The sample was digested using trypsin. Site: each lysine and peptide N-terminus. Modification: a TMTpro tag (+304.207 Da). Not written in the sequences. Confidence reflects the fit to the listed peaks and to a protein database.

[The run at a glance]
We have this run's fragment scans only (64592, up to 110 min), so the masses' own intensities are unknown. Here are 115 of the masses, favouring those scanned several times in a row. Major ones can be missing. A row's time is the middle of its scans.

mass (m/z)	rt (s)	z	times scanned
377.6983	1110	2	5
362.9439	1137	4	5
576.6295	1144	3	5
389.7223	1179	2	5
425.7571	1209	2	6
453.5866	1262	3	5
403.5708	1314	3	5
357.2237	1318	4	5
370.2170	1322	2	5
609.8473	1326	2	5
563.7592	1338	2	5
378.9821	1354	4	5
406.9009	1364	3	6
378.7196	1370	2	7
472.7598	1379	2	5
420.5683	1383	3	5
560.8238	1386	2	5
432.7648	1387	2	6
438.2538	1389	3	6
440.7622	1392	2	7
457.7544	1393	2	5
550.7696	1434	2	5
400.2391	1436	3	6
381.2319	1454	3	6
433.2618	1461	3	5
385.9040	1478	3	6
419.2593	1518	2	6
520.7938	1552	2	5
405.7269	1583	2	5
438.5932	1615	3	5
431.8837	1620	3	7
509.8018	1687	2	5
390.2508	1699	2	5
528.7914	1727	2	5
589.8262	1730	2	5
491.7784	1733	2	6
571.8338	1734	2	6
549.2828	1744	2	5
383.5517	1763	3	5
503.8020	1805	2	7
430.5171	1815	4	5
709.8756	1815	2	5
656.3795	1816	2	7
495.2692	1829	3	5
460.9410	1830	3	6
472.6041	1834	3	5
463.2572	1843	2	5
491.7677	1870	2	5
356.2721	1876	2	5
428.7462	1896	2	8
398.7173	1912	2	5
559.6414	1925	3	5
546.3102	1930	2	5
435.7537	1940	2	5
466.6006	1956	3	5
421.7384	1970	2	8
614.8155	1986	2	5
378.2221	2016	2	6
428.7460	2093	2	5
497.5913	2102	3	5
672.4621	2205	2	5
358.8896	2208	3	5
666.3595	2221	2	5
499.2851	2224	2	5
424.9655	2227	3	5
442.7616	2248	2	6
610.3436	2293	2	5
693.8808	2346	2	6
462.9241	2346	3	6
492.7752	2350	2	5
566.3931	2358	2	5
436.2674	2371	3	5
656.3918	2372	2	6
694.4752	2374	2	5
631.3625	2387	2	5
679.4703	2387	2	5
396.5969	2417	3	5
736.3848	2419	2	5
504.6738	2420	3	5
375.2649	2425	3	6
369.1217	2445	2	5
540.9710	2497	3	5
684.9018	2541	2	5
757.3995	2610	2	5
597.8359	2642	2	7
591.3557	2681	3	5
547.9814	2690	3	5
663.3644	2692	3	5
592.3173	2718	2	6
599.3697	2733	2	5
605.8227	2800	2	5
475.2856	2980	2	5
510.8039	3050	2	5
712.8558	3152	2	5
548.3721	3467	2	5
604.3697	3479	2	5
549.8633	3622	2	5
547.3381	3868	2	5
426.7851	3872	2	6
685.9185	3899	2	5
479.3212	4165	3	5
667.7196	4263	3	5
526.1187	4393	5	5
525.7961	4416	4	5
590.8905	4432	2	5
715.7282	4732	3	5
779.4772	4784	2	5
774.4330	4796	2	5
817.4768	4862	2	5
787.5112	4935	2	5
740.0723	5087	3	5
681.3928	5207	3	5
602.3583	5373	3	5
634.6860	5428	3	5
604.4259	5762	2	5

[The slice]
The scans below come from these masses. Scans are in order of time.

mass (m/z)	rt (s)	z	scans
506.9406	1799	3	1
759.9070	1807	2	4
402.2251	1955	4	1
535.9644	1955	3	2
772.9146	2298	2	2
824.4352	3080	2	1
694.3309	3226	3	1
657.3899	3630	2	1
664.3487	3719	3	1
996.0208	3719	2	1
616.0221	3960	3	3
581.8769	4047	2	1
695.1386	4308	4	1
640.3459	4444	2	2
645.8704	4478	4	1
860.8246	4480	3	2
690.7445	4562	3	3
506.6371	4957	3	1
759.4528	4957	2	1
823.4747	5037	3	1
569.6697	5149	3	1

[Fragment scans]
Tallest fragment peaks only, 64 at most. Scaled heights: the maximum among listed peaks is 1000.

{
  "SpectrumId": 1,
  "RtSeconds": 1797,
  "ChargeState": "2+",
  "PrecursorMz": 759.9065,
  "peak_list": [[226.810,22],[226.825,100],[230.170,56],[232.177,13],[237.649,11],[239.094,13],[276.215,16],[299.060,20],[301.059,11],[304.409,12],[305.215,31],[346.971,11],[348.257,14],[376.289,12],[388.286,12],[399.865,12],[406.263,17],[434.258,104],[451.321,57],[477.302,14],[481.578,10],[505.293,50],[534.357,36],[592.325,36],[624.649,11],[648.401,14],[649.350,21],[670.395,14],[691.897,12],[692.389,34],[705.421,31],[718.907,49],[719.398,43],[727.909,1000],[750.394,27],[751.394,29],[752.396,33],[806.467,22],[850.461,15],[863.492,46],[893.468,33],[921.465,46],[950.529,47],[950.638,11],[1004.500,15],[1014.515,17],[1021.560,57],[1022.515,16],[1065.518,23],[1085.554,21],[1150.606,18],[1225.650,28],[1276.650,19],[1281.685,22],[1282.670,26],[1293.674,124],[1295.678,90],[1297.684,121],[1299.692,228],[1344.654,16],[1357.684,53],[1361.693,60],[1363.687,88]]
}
Identified fragments: precursor-CH4SO++ at 727.91; b1 at 434.26; y1 at 451.32; y8-CH4SO at 1021.56; b2 at 505.29; y6-CH4SO at 863.49; b7 at 921.47; b3 at 592.33; y2-CH4SO at 534.36; a7 at 893.47; y4-NH3 at 752.40; y4-CH4SO at 705.42; whole tag at 305.22; precursor-NH3++ at 751.39; b5 at 750.39; y5-CH4SO at 806.47; b4 at 649.35; y8 at 1085.55; y7 at 1014.52; a1 at 406.26; b8-CH4SO at 1004.50; a2 at 477.30; y3-CH4SO at 648.40
Shortlist:
* EASGTGNM[Oxidation]K (90%)

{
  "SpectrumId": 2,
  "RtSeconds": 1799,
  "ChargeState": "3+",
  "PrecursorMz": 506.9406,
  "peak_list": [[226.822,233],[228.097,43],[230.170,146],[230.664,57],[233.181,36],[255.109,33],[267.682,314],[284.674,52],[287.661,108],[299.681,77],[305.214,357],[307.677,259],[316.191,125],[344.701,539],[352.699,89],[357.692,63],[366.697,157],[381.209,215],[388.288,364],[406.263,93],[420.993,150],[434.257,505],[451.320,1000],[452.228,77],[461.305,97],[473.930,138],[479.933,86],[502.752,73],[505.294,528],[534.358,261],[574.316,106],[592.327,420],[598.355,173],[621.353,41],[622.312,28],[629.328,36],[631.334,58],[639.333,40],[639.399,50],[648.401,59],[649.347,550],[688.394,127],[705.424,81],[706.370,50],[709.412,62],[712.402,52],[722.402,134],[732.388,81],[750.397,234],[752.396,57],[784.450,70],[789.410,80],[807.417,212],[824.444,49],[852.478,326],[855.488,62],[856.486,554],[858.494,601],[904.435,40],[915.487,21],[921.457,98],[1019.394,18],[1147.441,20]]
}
The same neutral mass as scan 1, at another charge and at about the same time. Shared peaks include that scan's b1, b2, b3, b4, b5, b7 and y1.
Identified fragments: y1 at 451.32; b4 at 649.35; b2 at 505.29; b1 at 434.26; b3 at 592.33; whole tag at 305.21; y2-CH4SO++ at 267.68; y2-CH4SO at 534.36; b5 at 750.40; b6 at 807.42; y2 at 598.36; a5 at 722.40; b3-H2O at 574.32; b7 at 921.46; a1 at 406.26; y4-CH4SO at 705.42; b5-H2O at 732.39; b6-H2O at 789.41; y2++ at 299.68; y3-CH4SO at 648.40; b4-H2O at 631.33; y4-NH3 at 752.40; y3 at 712.40; a4 at 621.35; b7-NH3 at 904.44
Shortlist:
* EASGTGNM[Oxidation]K (99%)

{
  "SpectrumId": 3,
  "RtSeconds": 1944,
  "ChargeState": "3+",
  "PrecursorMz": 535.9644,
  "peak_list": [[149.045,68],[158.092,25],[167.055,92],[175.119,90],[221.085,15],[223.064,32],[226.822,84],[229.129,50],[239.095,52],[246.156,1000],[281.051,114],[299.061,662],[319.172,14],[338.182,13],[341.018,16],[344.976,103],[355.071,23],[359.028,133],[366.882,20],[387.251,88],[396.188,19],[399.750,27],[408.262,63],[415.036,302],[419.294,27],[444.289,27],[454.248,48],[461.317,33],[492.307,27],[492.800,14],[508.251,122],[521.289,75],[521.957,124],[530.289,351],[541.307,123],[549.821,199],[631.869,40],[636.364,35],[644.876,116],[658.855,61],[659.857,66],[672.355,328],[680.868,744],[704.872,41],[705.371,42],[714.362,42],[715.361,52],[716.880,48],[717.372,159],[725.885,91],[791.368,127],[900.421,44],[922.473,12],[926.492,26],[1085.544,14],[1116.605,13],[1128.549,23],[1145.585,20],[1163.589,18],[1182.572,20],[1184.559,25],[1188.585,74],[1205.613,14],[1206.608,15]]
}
Identified fragments: y2 at 246.16; b9++ at 680.87; precursor-NH3+++ at 530.29; b9-NH3++ at 672.36; b7++ at 549.82; y7 at 791.37; b7-NH3++ at 541.31; y4 at 508.25; y1 at 175.12; b4++ at 408.26; y2-NH3 at 229.13; b1 at 461.32; b6++ at 492.31; b4-NH3++ at 399.75; y1-NH3 at 158.09; y10-NH3 at 1128.55; y7++ at 396.19
Shortlist:
* RPTRPADFDAR (99%)

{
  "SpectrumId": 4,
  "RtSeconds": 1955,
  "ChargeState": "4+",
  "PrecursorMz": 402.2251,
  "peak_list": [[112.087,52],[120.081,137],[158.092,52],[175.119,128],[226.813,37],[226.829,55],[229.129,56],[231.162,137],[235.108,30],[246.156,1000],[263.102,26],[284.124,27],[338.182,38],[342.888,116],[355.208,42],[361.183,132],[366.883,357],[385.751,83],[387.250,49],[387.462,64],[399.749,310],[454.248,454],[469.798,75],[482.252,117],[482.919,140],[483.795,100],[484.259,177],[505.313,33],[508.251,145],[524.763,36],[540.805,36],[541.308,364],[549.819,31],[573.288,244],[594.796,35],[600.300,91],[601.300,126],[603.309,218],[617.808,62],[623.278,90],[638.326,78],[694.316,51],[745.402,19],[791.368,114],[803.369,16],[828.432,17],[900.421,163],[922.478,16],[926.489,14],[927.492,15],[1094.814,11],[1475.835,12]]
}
Same neutral mass as scan 3, in a different charge state and at about the same time. Recurring here: that scan's b7++, y1, y2, y4 and y7.
Identified fragments: y2 at 246.16; b9+++ at 454.25; b7-NH3++ at 541.31; b7+++ at 366.88; b4-NH3++ at 399.75; y10++ at 573.29; y4 at 508.25; b1++ at 231.16; imm(F) at 120.08; y3 at 361.18; y1 at 175.12; y7 at 791.37; b6-NH3++ at 483.80; y5 at 623.28; int(PTRPAD) at 638.33; y2-NH3 at 229.13; y1-NH3 at 158.09; imm(R-NH3) at 112.09; y6 at 694.32; int(PTR) at 355.21; y9++ at 524.76; b7++ at 549.82; int(DF-CO) at 235.11; int(PAD) at 284.12; int(DF) at 263.10
Shortlist:
* RPTRPADFDAR (99%)

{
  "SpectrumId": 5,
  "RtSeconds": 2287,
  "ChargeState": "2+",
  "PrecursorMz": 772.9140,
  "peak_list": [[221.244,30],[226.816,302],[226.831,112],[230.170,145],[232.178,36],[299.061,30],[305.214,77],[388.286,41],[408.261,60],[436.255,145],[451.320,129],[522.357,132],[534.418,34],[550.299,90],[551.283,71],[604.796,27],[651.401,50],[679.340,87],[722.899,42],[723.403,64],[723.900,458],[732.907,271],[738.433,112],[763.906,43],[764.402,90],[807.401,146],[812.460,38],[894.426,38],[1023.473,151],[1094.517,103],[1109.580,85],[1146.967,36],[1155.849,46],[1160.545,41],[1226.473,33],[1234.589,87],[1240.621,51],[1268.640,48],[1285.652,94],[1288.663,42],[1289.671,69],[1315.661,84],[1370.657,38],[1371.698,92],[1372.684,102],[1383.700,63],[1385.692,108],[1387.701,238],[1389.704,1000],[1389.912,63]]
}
Identified fragments: b6 at 1023.47; b4 at 807.40; b1 at 436.26; y2 at 522.36; y1 at 451.32; y4 at 738.43; b7 at 1094.52; b2 at 550.30; precursor-NH3++ at 764.40; b3 at 679.34; y7 at 1109.58; whole tag at 305.21; a1 at 408.26; y3 at 651.40; precursor-H2O++ at 763.91; b5 at 894.43
Shortlist:
* MNEQSQ[Deamidated]AK (99%)

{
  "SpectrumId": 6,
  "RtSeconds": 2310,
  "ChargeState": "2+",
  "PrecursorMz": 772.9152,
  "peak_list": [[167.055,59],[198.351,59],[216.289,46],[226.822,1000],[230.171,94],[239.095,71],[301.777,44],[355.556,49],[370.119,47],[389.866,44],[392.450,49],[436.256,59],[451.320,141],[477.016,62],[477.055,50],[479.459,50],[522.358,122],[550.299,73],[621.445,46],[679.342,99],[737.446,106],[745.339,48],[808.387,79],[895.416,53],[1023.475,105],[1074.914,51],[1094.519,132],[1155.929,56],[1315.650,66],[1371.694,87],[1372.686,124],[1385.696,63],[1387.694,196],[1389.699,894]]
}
Same precursor as scan 5 and at about the same time. A modification may sit on another residue here, which would move the fragments between the two sites. Shared peaks include that scan's b1, b2, b3, b6, b7, y1 and y2.
Identified fragments: y1 at 451.32; b7 at 1094.52; y2 at 522.36; y4 at 737.45; b6 at 1023.48; b3 at 679.34; b4 at 808.39; b2 at 550.30; b1 at 436.26; b5 at 895.42
Shortlist:
* MNEQ[Deamidated]SQAK (99%)

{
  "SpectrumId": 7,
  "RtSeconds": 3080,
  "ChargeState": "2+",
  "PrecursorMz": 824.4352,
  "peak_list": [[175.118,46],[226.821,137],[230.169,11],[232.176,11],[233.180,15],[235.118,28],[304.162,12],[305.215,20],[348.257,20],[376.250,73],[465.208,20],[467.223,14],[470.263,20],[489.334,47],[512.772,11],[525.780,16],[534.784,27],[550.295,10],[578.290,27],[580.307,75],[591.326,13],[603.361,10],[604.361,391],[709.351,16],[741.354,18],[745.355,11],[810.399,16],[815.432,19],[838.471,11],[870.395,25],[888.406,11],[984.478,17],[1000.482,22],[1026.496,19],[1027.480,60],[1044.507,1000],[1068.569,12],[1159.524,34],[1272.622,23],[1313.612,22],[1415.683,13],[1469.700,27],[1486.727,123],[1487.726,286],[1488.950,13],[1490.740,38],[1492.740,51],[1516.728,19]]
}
Identified fragments: y8 at 1044.51; b3 at 604.36; y4 at 580.31; b1 at 376.25; y8-NH3 at 1027.48; b2 at 489.33; y1 at 175.12; int(PH) at 235.12; b7++ at 534.78; int(PHTEL) at 578.29; y10 at 1272.62; a1 at 348.26; b6++ at 470.26; whole tag at 305.22; int(PHTE) at 465.21; y8-H2O at 1026.50; precursor-H2O++ at 815.43; int(PHTELY) at 741.35; y5 at 709.35; y6 at 810.40; b7-H2O++ at 525.78; y3 at 467.22; b8++ at 591.33; b7 at 1068.57; y2 at 304.16; b5 at 838.47
Shortlist:
* ALDPHTELYER (99%)

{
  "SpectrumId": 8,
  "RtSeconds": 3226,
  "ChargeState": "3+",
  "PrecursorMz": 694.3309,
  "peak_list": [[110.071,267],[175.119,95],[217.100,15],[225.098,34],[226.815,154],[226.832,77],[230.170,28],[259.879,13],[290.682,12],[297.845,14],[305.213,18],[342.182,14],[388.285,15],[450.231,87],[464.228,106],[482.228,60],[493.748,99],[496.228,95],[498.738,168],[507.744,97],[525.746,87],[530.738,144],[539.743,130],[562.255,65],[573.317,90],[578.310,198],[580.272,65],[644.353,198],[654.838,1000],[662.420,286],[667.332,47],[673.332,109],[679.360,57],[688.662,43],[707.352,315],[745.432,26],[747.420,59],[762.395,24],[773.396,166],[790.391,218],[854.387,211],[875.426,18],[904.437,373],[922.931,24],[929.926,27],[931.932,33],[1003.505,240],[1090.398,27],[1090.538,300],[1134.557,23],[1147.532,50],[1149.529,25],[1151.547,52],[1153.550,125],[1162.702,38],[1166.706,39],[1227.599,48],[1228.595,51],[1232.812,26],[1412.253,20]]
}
Identified fragments: y8 at 904.44; b4 at 707.35; y10 at 1090.54; imm(H) at 110.07; y9 at 1003.51; b5-CH4SO at 790.39; b5 at 854.39; y6 at 644.35; b3 at 578.31; y7 at 773.40; b7-H2O++ at 530.74; b7++ at 539.74; y1 at 175.12; b6++ at 496.23; y5 at 573.32; b8-H2O++ at 580.27; a4 at 679.36; y11 M+1 at 1228.60; y11 at 1227.60; int(HS) at 225.10; whole tag at 305.21; int(PML) at 342.18
Shortlist:
* TGDEM[Oxidation]HSVMEAGPMLR (99%)

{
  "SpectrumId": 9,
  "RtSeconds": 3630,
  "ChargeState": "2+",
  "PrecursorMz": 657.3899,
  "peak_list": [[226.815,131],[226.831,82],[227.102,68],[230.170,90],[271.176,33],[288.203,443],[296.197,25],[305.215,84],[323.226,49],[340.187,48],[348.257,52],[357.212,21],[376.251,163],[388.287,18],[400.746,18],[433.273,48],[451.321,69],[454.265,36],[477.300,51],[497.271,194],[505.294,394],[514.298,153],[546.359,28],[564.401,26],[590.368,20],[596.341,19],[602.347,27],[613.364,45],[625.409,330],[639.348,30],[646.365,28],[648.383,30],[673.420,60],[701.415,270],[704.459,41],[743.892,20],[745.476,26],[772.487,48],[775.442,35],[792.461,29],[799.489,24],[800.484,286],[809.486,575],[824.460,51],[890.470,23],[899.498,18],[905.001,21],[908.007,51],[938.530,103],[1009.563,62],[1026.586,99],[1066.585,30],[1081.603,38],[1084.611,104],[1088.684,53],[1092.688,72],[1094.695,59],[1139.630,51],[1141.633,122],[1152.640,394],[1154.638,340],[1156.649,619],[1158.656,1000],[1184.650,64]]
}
Identified fragments: y7 at 809.49; y2 at 288.20; b2 at 505.29; b5 at 800.48; b4 at 701.42; y4-NH3 at 497.27; b1 at 376.25; y4 at 514.30; y8 at 938.53; b7 at 1026.59; whole tag at 305.22; a4 at 673.42; a1 at 348.26; a2 at 477.30; a5 at 772.49; int(PEL) at 340.19; y5 at 613.36; y2-NH3 at 271.18; precursor-H2O++ at 648.38; y7-NH3 at 792.46; b3 at 602.35; int(PVV) at 296.20; y5-NH3 at 596.34
Shortlist:
* AEPVVPELR (99%)

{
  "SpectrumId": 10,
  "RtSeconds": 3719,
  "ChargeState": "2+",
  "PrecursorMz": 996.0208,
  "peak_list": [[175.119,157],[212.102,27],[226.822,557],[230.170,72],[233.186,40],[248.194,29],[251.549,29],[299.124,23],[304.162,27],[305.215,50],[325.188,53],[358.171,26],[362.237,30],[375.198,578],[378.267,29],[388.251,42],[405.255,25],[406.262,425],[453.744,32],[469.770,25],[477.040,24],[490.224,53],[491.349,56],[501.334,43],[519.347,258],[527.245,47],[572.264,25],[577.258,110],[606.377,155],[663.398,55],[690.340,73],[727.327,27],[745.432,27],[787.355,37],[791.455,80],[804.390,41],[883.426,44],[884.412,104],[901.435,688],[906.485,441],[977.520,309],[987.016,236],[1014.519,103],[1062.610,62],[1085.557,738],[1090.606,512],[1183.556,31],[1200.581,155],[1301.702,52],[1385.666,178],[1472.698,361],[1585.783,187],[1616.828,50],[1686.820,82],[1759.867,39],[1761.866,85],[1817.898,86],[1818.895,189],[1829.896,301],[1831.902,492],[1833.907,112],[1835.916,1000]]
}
Identified fragments: y10 at 1085.56; y8 at 901.44; y3 at 375.20; b8 at 1090.61; b6 at 906.49; b1 at 406.26; y14 at 1472.70; b7 at 977.52; b2 at 519.35; precursor-H2O++ at 987.02; y15 at 1585.78; y13 at 1385.67; y1 at 175.12; y11 at 1200.58; b3 at 606.38; y5 at 577.26; y8-NH3 at 884.41; y9 at 1014.52; b5 at 791.46; y6 at 690.34; a8 at 1062.61; a2 at 491.35; b4 at 663.40; y4 at 490.22; int(LPN) at 325.19; b10 at 1301.70; whole tag at 305.22; b13 at 1616.83; int(PNISD) at 527.25; y8-H2O at 883.43; b2-H2O at 501.33; y7 at 804.39; y7-NH3 at 787.36; y11-NH3 at 1183.56; a1 at 378.27; int(PN) at 212.10; y2 at 304.16; y3-NH3 at 358.17
Shortlist:
* TISGQDALPNISDAER (99%)

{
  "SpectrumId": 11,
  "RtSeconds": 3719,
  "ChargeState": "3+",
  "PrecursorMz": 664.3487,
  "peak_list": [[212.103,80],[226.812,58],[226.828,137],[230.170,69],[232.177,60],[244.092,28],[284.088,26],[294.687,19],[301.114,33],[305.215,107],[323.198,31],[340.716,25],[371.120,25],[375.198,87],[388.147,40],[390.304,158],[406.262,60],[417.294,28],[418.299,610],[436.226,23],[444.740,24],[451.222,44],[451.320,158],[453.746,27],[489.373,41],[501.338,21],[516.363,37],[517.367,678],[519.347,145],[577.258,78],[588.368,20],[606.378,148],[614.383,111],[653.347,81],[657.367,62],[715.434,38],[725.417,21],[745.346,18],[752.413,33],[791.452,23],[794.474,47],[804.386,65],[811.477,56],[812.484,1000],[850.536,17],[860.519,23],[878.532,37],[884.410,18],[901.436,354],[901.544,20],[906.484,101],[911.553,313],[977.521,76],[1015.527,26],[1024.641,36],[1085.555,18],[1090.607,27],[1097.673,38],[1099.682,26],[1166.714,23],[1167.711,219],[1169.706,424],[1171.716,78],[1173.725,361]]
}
The same neutral mass as scan 10, in a different charge state and at about the same time. Recurring here: that scan's b6, b7, b8, y3, y5, y7, y8 and y10.
Identified fragments: y8 at 901.44; b3 at 606.38; b2 at 519.35; whole tag at 305.22; b6 at 906.48; y3 at 375.20; y5 at 577.26; b7 at 977.52; y7 at 804.39; b1 at 406.26; y8++ at 451.22; b8 at 1090.61; b5 at 791.45; b2-H2O at 501.34; b3-H2O at 588.37; y8-NH3 at 884.41; y10 at 1085.56
Shortlist:
* TISGQDALPNISDAER (99%)

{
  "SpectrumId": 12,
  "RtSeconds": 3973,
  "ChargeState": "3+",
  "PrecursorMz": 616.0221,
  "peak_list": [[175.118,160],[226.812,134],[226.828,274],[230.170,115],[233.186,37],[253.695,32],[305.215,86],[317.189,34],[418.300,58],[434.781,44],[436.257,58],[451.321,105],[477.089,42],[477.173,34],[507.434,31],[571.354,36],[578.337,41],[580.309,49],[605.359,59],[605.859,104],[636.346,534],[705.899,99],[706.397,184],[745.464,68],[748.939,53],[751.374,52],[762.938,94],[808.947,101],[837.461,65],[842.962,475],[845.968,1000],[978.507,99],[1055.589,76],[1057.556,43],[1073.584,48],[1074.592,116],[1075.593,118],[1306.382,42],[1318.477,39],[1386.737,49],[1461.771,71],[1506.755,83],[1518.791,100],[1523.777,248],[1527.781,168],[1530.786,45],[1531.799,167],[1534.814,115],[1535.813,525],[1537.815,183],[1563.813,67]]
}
Identified fragments: y5 at 636.35; b7++ at 706.40; y1 at 175.12; b5++ at 605.86; y9++ at 705.90; y8 at 978.51; b8++ at 762.94; whole tag at 305.22; b1 at 436.26; y6 at 751.37; b2++ at 434.78
Shortlist:
* MKLNDSNLFR (99%)

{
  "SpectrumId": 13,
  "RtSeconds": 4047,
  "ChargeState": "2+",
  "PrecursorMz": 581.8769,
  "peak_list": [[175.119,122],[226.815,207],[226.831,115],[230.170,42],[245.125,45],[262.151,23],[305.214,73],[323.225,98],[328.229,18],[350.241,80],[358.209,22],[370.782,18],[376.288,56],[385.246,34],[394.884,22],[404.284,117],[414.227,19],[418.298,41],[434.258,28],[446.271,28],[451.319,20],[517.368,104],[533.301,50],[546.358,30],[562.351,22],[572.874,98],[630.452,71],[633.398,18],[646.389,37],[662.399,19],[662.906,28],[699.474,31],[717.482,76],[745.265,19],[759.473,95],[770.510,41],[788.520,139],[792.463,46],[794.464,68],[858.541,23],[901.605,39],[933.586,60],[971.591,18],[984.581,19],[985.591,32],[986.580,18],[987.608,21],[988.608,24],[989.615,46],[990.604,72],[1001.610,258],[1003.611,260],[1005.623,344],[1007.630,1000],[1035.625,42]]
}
Identified fragments: b5 at 788.52; y1 at 175.12; b1 at 404.28; b2 at 517.37; precursor-H2O++ at 572.87; y7 at 759.47; b4 at 717.48; whole tag at 305.21; b3 at 630.45; a1 at 376.29; y5 at 533.30; y2-NH3 at 245.13; b5-H2O at 770.51; b6 at 901.61; y6 at 646.39; int(IISA) at 385.25; b4-H2O at 699.47; y4 at 446.27; y2 at 262.15; y3-NH3 at 358.21
Shortlist:
* VIISAISR (99%)

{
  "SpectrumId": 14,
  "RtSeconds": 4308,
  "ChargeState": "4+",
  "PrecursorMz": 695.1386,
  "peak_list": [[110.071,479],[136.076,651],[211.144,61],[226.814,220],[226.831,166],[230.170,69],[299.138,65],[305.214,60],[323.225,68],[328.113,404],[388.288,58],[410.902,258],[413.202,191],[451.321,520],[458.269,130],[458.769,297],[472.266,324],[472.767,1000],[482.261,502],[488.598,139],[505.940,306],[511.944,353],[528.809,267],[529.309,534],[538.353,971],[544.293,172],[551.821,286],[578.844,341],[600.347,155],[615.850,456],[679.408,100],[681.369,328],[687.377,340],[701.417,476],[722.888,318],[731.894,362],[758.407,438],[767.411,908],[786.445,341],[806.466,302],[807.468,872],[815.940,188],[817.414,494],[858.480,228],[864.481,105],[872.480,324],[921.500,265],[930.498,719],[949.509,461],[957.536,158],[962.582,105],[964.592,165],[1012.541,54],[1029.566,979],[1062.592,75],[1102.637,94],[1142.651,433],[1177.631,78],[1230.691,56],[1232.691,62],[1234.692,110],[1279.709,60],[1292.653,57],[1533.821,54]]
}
Identified fragments: y2 at 538.35; b10++ at 767.41; imm(Y) at 136.08; y1 at 451.32; imm(H) at 110.07; y3 at 701.42; b7++ at 615.85; b10-H2O++ at 758.41; b9++ at 731.89; b10+++ at 511.94; b8++ at 681.37; b12++ at 872.48; b9-H2O++ at 722.89; b6++ at 551.82; y5 at 921.50; b7+++ at 410.90; b11++ at 815.94; b11+++ at 544.29; b14++ at 957.54; y4 at 864.48; b6 at 1102.64; int(PL) at 211.14; whole tag at 305.21; b7 at 1230.69; b10 at 1533.82
Shortlist:
* RLVEYHQMTAPLIGYYSK (99%)
Likely also present: LFGGQHLVIAQQSLDR/3 at m/z 696.06, with b4 at 679.41; b5 at 807.47; y7 at 817.41; y8 at 930.50; y9 at 1029.57; y10 at 1142.65; y11 at 1279.71

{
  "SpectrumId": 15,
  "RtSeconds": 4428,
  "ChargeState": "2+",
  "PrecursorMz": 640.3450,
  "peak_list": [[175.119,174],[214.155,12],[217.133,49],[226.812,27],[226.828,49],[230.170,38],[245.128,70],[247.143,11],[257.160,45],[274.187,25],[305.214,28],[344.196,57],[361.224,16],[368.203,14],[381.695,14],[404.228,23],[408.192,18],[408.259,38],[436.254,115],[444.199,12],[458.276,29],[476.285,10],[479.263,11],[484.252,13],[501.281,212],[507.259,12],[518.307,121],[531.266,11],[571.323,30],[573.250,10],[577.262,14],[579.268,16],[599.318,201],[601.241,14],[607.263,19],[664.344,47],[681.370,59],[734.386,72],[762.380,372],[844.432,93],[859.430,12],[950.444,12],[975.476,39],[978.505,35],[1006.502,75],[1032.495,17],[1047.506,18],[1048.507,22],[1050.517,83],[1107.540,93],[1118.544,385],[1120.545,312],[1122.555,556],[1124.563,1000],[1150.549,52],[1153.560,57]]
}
Identified fragments: b3 at 762.38; y4-NH3 at 501.28; b2 at 599.32; y1 at 175.12; y4 at 518.31; b1 at 436.25; y6 at 844.43; b5 at 1006.50; a3 at 734.39; y5 at 681.37; int(PFV) at 344.20; y5-NH3 at 664.34; y2-NH3 at 257.16; a1 at 408.26; a5 at 978.51; a2 at 571.32; whole tag at 305.21; y2 at 274.19; y3-NH3 at 404.23; int(YPF) at 408.19; b4 at 859.43; int(YPFV) at 507.26
Shortlist:
* MYYPFVR (99%)

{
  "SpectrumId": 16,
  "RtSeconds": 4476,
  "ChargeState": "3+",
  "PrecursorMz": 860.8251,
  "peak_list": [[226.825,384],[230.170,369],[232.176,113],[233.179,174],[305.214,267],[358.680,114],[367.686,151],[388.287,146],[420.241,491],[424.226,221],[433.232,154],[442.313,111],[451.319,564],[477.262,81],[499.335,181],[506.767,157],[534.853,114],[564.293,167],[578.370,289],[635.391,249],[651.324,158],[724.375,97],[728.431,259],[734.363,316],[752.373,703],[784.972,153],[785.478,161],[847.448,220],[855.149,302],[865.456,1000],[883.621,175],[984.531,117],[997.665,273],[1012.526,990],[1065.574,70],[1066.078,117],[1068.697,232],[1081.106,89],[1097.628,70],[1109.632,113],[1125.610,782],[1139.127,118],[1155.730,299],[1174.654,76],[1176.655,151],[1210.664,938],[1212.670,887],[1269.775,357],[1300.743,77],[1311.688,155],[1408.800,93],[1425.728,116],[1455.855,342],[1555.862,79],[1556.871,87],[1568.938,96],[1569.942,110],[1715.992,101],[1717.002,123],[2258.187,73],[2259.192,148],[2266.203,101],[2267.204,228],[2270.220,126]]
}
Identified fragments: b6 at 865.46; b7 at 1012.53; b8 at 1125.61; b5 at 752.37; y1 at 451.32; b1 at 420.24; y6 at 1269.78; y7 at 1455.86; b5-H2O at 734.36; precursor-NH3+++ at 855.15; y5 at 1155.73; y5++ at 578.37; y3 at 997.67; whole tag at 305.21; y7++ at 728.43; y6++ at 635.39; y4 at 1068.70; b6-H2O at 847.45; y3++ at 499.34; y2 at 883.62; b3 at 564.29; y8++ M+1 at 785.48; b4 at 651.32; b9 at 1311.69; y8++ at 784.97; y9 M+1 at 1717.00; b14++ M+1 at 1066.08; a7 at 984.53; b10 at 1425.73; y4++ at 534.85; y2++ at 442.31; y8 M+1 at 1569.94; y9 at 1715.99; a5 at 724.38; y8 at 1568.94; y14++ at 1081.11; b2 at 477.26; b14++ at 1065.57
Shortlist:
* DGSSTIFLWNSANKK (99%)

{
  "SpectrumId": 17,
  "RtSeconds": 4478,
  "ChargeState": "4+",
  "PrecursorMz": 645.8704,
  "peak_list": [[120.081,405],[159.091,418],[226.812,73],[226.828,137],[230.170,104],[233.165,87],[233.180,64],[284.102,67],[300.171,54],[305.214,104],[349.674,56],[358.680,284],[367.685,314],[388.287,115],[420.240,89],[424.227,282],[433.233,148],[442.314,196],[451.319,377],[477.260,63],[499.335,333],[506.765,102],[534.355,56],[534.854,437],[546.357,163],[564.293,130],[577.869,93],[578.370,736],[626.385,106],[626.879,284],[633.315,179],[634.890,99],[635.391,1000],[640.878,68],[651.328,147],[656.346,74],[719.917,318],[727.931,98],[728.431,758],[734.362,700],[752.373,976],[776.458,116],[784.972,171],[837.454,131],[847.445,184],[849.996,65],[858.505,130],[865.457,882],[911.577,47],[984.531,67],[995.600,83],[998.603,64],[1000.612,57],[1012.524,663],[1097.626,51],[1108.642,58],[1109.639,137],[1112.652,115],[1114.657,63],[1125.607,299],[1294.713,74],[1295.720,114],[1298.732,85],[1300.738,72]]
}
Same neutral mass as scan 16, at another charge and at about the same time. Shared peaks include scan 16's y1, y2++, y3++, y4++, y5++, y6++, y7++ and y8++.
Identified fragments: y6++ at 635.39; b5 at 752.37; b6 at 865.46; y7++ at 728.43; y5++ at 578.37; b5-H2O at 734.36; b7 at 1012.52; y4++ at 534.85; imm(W) at 159.09; imm(F) at 120.08; y1 at 451.32; y3++ at 499.34; y7-NH3++ at 719.92; b8 at 1125.61; y6-NH3++ at 626.88; y2++ at 442.31; b6-H2O at 847.45; b4-H2O at 633.32; y8++ at 784.97; b4 at 651.33; y9++ at 858.51; b3 at 564.29; y8-NH3++ at 776.46; y6-H2O++ at 626.39; whole tag at 305.21; b1 at 420.24; a7 at 984.53; y9-NH3++ at 850.00; b2 at 477.26; int(LW) at 300.17
Shortlist:
* DGSSTIFLWNSANKK (99%)

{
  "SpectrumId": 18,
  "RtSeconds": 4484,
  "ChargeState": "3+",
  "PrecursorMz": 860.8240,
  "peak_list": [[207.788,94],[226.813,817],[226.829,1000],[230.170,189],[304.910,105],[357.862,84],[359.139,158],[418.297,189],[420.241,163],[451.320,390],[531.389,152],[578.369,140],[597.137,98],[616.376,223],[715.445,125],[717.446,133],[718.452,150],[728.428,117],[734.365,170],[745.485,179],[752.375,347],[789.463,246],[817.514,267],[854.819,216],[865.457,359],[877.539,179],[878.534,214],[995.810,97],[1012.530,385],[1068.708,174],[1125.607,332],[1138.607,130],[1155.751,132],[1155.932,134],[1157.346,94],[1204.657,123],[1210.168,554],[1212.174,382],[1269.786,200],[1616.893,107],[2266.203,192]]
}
The same neutral mass as scan 17, at another charge and at about the same time. Shared peaks include scan 17's b1, b5, b6, b7, b8, y1, y5++ and y7++.
Identified fragments: y1 at 451.32; b7 at 1012.53; b6 at 865.46; b5 at 752.38; b8 at 1125.61; precursor-H2O+++ at 854.82; y6 at 1269.79; y4 at 1068.71; b5-H2O at 734.37; b1 at 420.24; y5++ at 578.37; y5 at 1155.75; y7++ at 728.43
Shortlist:
* DGSSTIFLWNSANKK (99%)

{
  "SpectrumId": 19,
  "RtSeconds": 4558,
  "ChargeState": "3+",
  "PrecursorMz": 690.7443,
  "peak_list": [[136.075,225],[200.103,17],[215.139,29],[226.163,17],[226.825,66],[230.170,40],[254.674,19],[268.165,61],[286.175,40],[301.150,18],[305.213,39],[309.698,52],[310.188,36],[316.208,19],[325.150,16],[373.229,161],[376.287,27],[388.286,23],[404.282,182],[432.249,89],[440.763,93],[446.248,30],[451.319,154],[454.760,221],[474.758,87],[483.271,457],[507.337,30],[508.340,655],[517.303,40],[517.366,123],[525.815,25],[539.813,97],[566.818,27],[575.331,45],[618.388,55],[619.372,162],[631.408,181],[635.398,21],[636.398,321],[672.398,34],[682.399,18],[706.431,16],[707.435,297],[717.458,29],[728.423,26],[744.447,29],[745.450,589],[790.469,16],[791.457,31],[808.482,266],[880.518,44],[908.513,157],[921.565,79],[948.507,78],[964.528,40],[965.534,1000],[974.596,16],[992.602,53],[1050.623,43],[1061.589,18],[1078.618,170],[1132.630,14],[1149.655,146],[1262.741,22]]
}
Identified fragments: b6 at 965.53; y2 at 508.34; b4 at 745.45; y3 at 636.40; y4 at 707.44; y5 at 808.48; imm(Y) at 136.08; b1 at 404.28; b3 at 631.41; b7 at 1078.62; y3-NH3 at 619.37; b5 at 908.51; y1 at 451.32; b8 at 1149.66; b2 at 517.37; y6 at 921.57; b6-NH3 at 948.51; int(ALT-H2O) at 268.17; y3-H2O at 618.39; y7 at 992.60; a5 at 880.52; a7 at 1050.62; int(ALT) at 286.18; whole tag at 305.21; y3-NH3++ at 310.19; y5-NH3 at 791.46; int(LT) at 215.14; a4 at 717.46; a1 at 376.29; b4-NH3 at 728.42; b9 at 1262.74; y2++ at 254.67; int(TAQ) at 301.15; b7-NH3 at 1061.59; int(AQ) at 200.10; y1++ at 226.16; y7-H2O at 974.60; y5-H2O at 790.47; b8-NH3 at 1132.63
Shortlist:
* VLNNYGIALTAQGK (99%)

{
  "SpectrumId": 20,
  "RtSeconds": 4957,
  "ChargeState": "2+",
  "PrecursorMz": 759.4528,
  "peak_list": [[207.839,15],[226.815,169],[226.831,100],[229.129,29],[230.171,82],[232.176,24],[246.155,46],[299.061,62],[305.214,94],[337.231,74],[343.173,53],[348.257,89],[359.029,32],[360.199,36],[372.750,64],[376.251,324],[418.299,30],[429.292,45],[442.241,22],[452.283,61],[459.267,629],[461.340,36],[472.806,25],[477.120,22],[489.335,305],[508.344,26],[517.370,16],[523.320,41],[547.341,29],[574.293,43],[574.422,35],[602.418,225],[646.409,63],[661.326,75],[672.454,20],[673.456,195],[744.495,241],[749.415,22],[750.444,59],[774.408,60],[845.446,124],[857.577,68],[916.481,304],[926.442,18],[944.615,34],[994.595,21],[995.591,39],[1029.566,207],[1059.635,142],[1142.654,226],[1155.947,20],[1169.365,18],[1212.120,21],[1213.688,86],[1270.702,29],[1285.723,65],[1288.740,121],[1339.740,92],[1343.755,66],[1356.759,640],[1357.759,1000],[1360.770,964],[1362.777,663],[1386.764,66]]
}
Identified fragments: y4 at 459.27; b1 at 376.25; b2 at 489.34; y9 at 916.48; b5 at 744.50; y11 at 1142.65; b3 at 602.42; y10 at 1029.57; b4 at 673.46; b8 at 1059.64; y8 at 845.45; whole tag at 305.21; a1 at 348.26; y6 at 661.33; b6 at 857.58; y7 at 774.41; precursor-H2O++ at 750.44; y3-NH3 at 343.17; y2 at 246.16; y5 at 574.29; a2 at 461.34; y3 at 360.20; a3 at 574.42; b7 at 944.62; y2-NH3 at 229.13; y4-NH3 at 442.24
Shortlist:
* ALIAALSDVNAR (99%)

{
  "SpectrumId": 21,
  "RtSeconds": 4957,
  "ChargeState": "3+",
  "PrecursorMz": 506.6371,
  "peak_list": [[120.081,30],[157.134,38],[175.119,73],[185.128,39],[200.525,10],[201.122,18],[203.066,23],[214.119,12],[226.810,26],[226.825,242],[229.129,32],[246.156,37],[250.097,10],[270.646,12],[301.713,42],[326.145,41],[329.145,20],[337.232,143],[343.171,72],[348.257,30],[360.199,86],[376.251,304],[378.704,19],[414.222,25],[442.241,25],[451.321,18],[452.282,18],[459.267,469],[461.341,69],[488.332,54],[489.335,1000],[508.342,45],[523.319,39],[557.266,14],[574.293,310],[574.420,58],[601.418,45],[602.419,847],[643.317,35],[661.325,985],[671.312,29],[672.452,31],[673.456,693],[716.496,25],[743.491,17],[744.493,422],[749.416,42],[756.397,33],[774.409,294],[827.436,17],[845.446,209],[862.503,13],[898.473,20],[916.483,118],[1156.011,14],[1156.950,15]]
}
Same neutral mass as scan 20, in a different charge state and at about the same time. Recurring here: scan 20's y2, y3, y4, y5, y6, y7, y8 and y9.
Identified fragments: b2 at 489.34; y6 at 661.33; b3 at 602.42; b4 at 673.46; y4 at 459.27; b5 at 744.49; y5 at 574.29; b1 at 376.25; y7 at 774.41; y8 at 845.45; y9 at 916.48; y3 at 360.20; y1 at 175.12; y3-NH3 at 343.17; a2 at 461.34; a3 at 574.42; int(IA) at 185.13; int(IA-CO) at 157.13; y2 at 246.16; y6-H2O at 643.32; y7-H2O at 756.40; y2-NH3 at 229.13; a1 at 348.26; a5 at 716.50; y8-H2O++ at 414.22; y4-NH3 at 442.24; int(SD) at 203.07; int(DVN) at 329.15; y9-H2O at 898.47; y7-H2O++ at 378.70; int(LS) at 201.12; y8-H2O at 827.44; y5-NH3 at 557.27; int(VN) at 214.12
Shortlist:
* ALIAALSDVNAR (99%)

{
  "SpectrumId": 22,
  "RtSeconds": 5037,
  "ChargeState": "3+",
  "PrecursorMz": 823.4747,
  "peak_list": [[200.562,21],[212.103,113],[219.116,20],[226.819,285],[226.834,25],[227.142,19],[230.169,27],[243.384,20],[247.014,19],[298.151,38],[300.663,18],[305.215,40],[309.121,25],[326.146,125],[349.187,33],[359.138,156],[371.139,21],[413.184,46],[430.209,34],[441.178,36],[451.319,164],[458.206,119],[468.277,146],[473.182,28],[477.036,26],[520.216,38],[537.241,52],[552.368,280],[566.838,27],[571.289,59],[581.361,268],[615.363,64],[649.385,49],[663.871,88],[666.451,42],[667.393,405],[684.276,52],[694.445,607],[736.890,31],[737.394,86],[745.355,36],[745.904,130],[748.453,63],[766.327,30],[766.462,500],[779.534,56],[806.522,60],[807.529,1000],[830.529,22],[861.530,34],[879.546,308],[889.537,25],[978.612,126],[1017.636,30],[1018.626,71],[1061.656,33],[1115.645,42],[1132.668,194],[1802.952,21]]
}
Identified fragments: b4 at 807.53; b3 at 694.45; y4 at 766.46; y3 at 667.39; y5 at 879.55; y2 at 552.37; b2 at 581.36; b7 at 1132.67; y1 at 451.32; int(PNM[Oxidation]) at 359.14; b1 at 468.28; y6 at 978.61; int(PNN) at 326.15; int(PNM[Oxidation]V) at 458.21; int(PN) at 212.10; b6 at 1018.63; y4-H2O at 748.45; int(PNM[Oxidation]VI) at 571.29; a4 at 779.53; int(PNNPN) at 537.24; int(PNNPNM[Oxidation]) at 684.28; y3-H2O at 649.39; a3 at 666.45; b7-NH3 at 1115.65; whole tag at 305.22; y5-H2O at 861.53; y7-CH4SO at 1061.66; int(NPNM[Oxidation]) at 473.18
Shortlist:
* YLLLPNNPNM[Oxidation]VIVDTK (99%)

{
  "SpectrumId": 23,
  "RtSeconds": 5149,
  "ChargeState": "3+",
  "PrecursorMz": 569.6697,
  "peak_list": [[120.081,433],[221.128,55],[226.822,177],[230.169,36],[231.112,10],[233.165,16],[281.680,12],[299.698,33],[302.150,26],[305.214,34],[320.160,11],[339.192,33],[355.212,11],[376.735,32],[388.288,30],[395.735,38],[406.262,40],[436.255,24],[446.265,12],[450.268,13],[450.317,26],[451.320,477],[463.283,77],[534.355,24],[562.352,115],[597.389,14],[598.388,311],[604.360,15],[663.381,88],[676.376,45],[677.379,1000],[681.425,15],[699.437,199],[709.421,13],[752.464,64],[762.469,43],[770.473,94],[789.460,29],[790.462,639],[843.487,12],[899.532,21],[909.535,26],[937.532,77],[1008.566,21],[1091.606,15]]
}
Identified fragments: b4 at 677.38; b5 at 790.46; y1 at 451.32; imm(F) at 120.08; y2 at 598.39; y3 at 699.44; b3 at 562.35; y4 at 770.47; b6 at 937.53; b2 at 463.28; y4-H2O at 752.46; a5 at 762.47; b1 at 406.26; whole tag at 305.21; y2++ at 299.70; y4-H2O++ at 376.74; int(FAT-H2O) at 302.15; a6 at 909.54; a3 at 534.36; y5-H2O at 899.53; b7 at 1008.57; b8-H2O at 1091.61; y3-H2O at 681.43; y5-H2O++ at 450.27; int(FAT) at 320.16
Shortlist:
* TGVDLFATFK (99%)

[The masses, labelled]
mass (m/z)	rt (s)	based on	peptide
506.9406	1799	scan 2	EASGTGNM[Oxidation]K
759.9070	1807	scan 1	EASGTGNM[Oxidation]K
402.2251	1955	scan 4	RPTRPADFDAR
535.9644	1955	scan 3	RPTRPADFDAR
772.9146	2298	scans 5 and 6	MNEQSQ[Deamidated]AK
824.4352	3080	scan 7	ALDPHTELYER
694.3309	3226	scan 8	TGDEM[Oxidation]HSVMEAGPMLR
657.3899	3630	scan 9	AEPVVPELR
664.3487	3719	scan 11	TISGQDALPNISDAER
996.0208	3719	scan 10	TISGQDALPNISDAER
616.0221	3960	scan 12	MKLNDSNLFR
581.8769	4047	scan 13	VIISAISR
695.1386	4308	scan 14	RLVEYHQMTAPLIGYYSK
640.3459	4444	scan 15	MYYPFVR
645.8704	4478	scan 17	DGSSTIFLWNSANKK
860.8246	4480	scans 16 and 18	DGSSTIFLWNSANKK
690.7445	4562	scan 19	VLNNYGIALTAQGK
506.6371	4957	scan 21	ALIAALSDVNAR
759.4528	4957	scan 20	ALIAALSDVNAR
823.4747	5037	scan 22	YLLLPNNPNM[Oxidation]VIVDTK
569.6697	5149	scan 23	TGVDLFATFK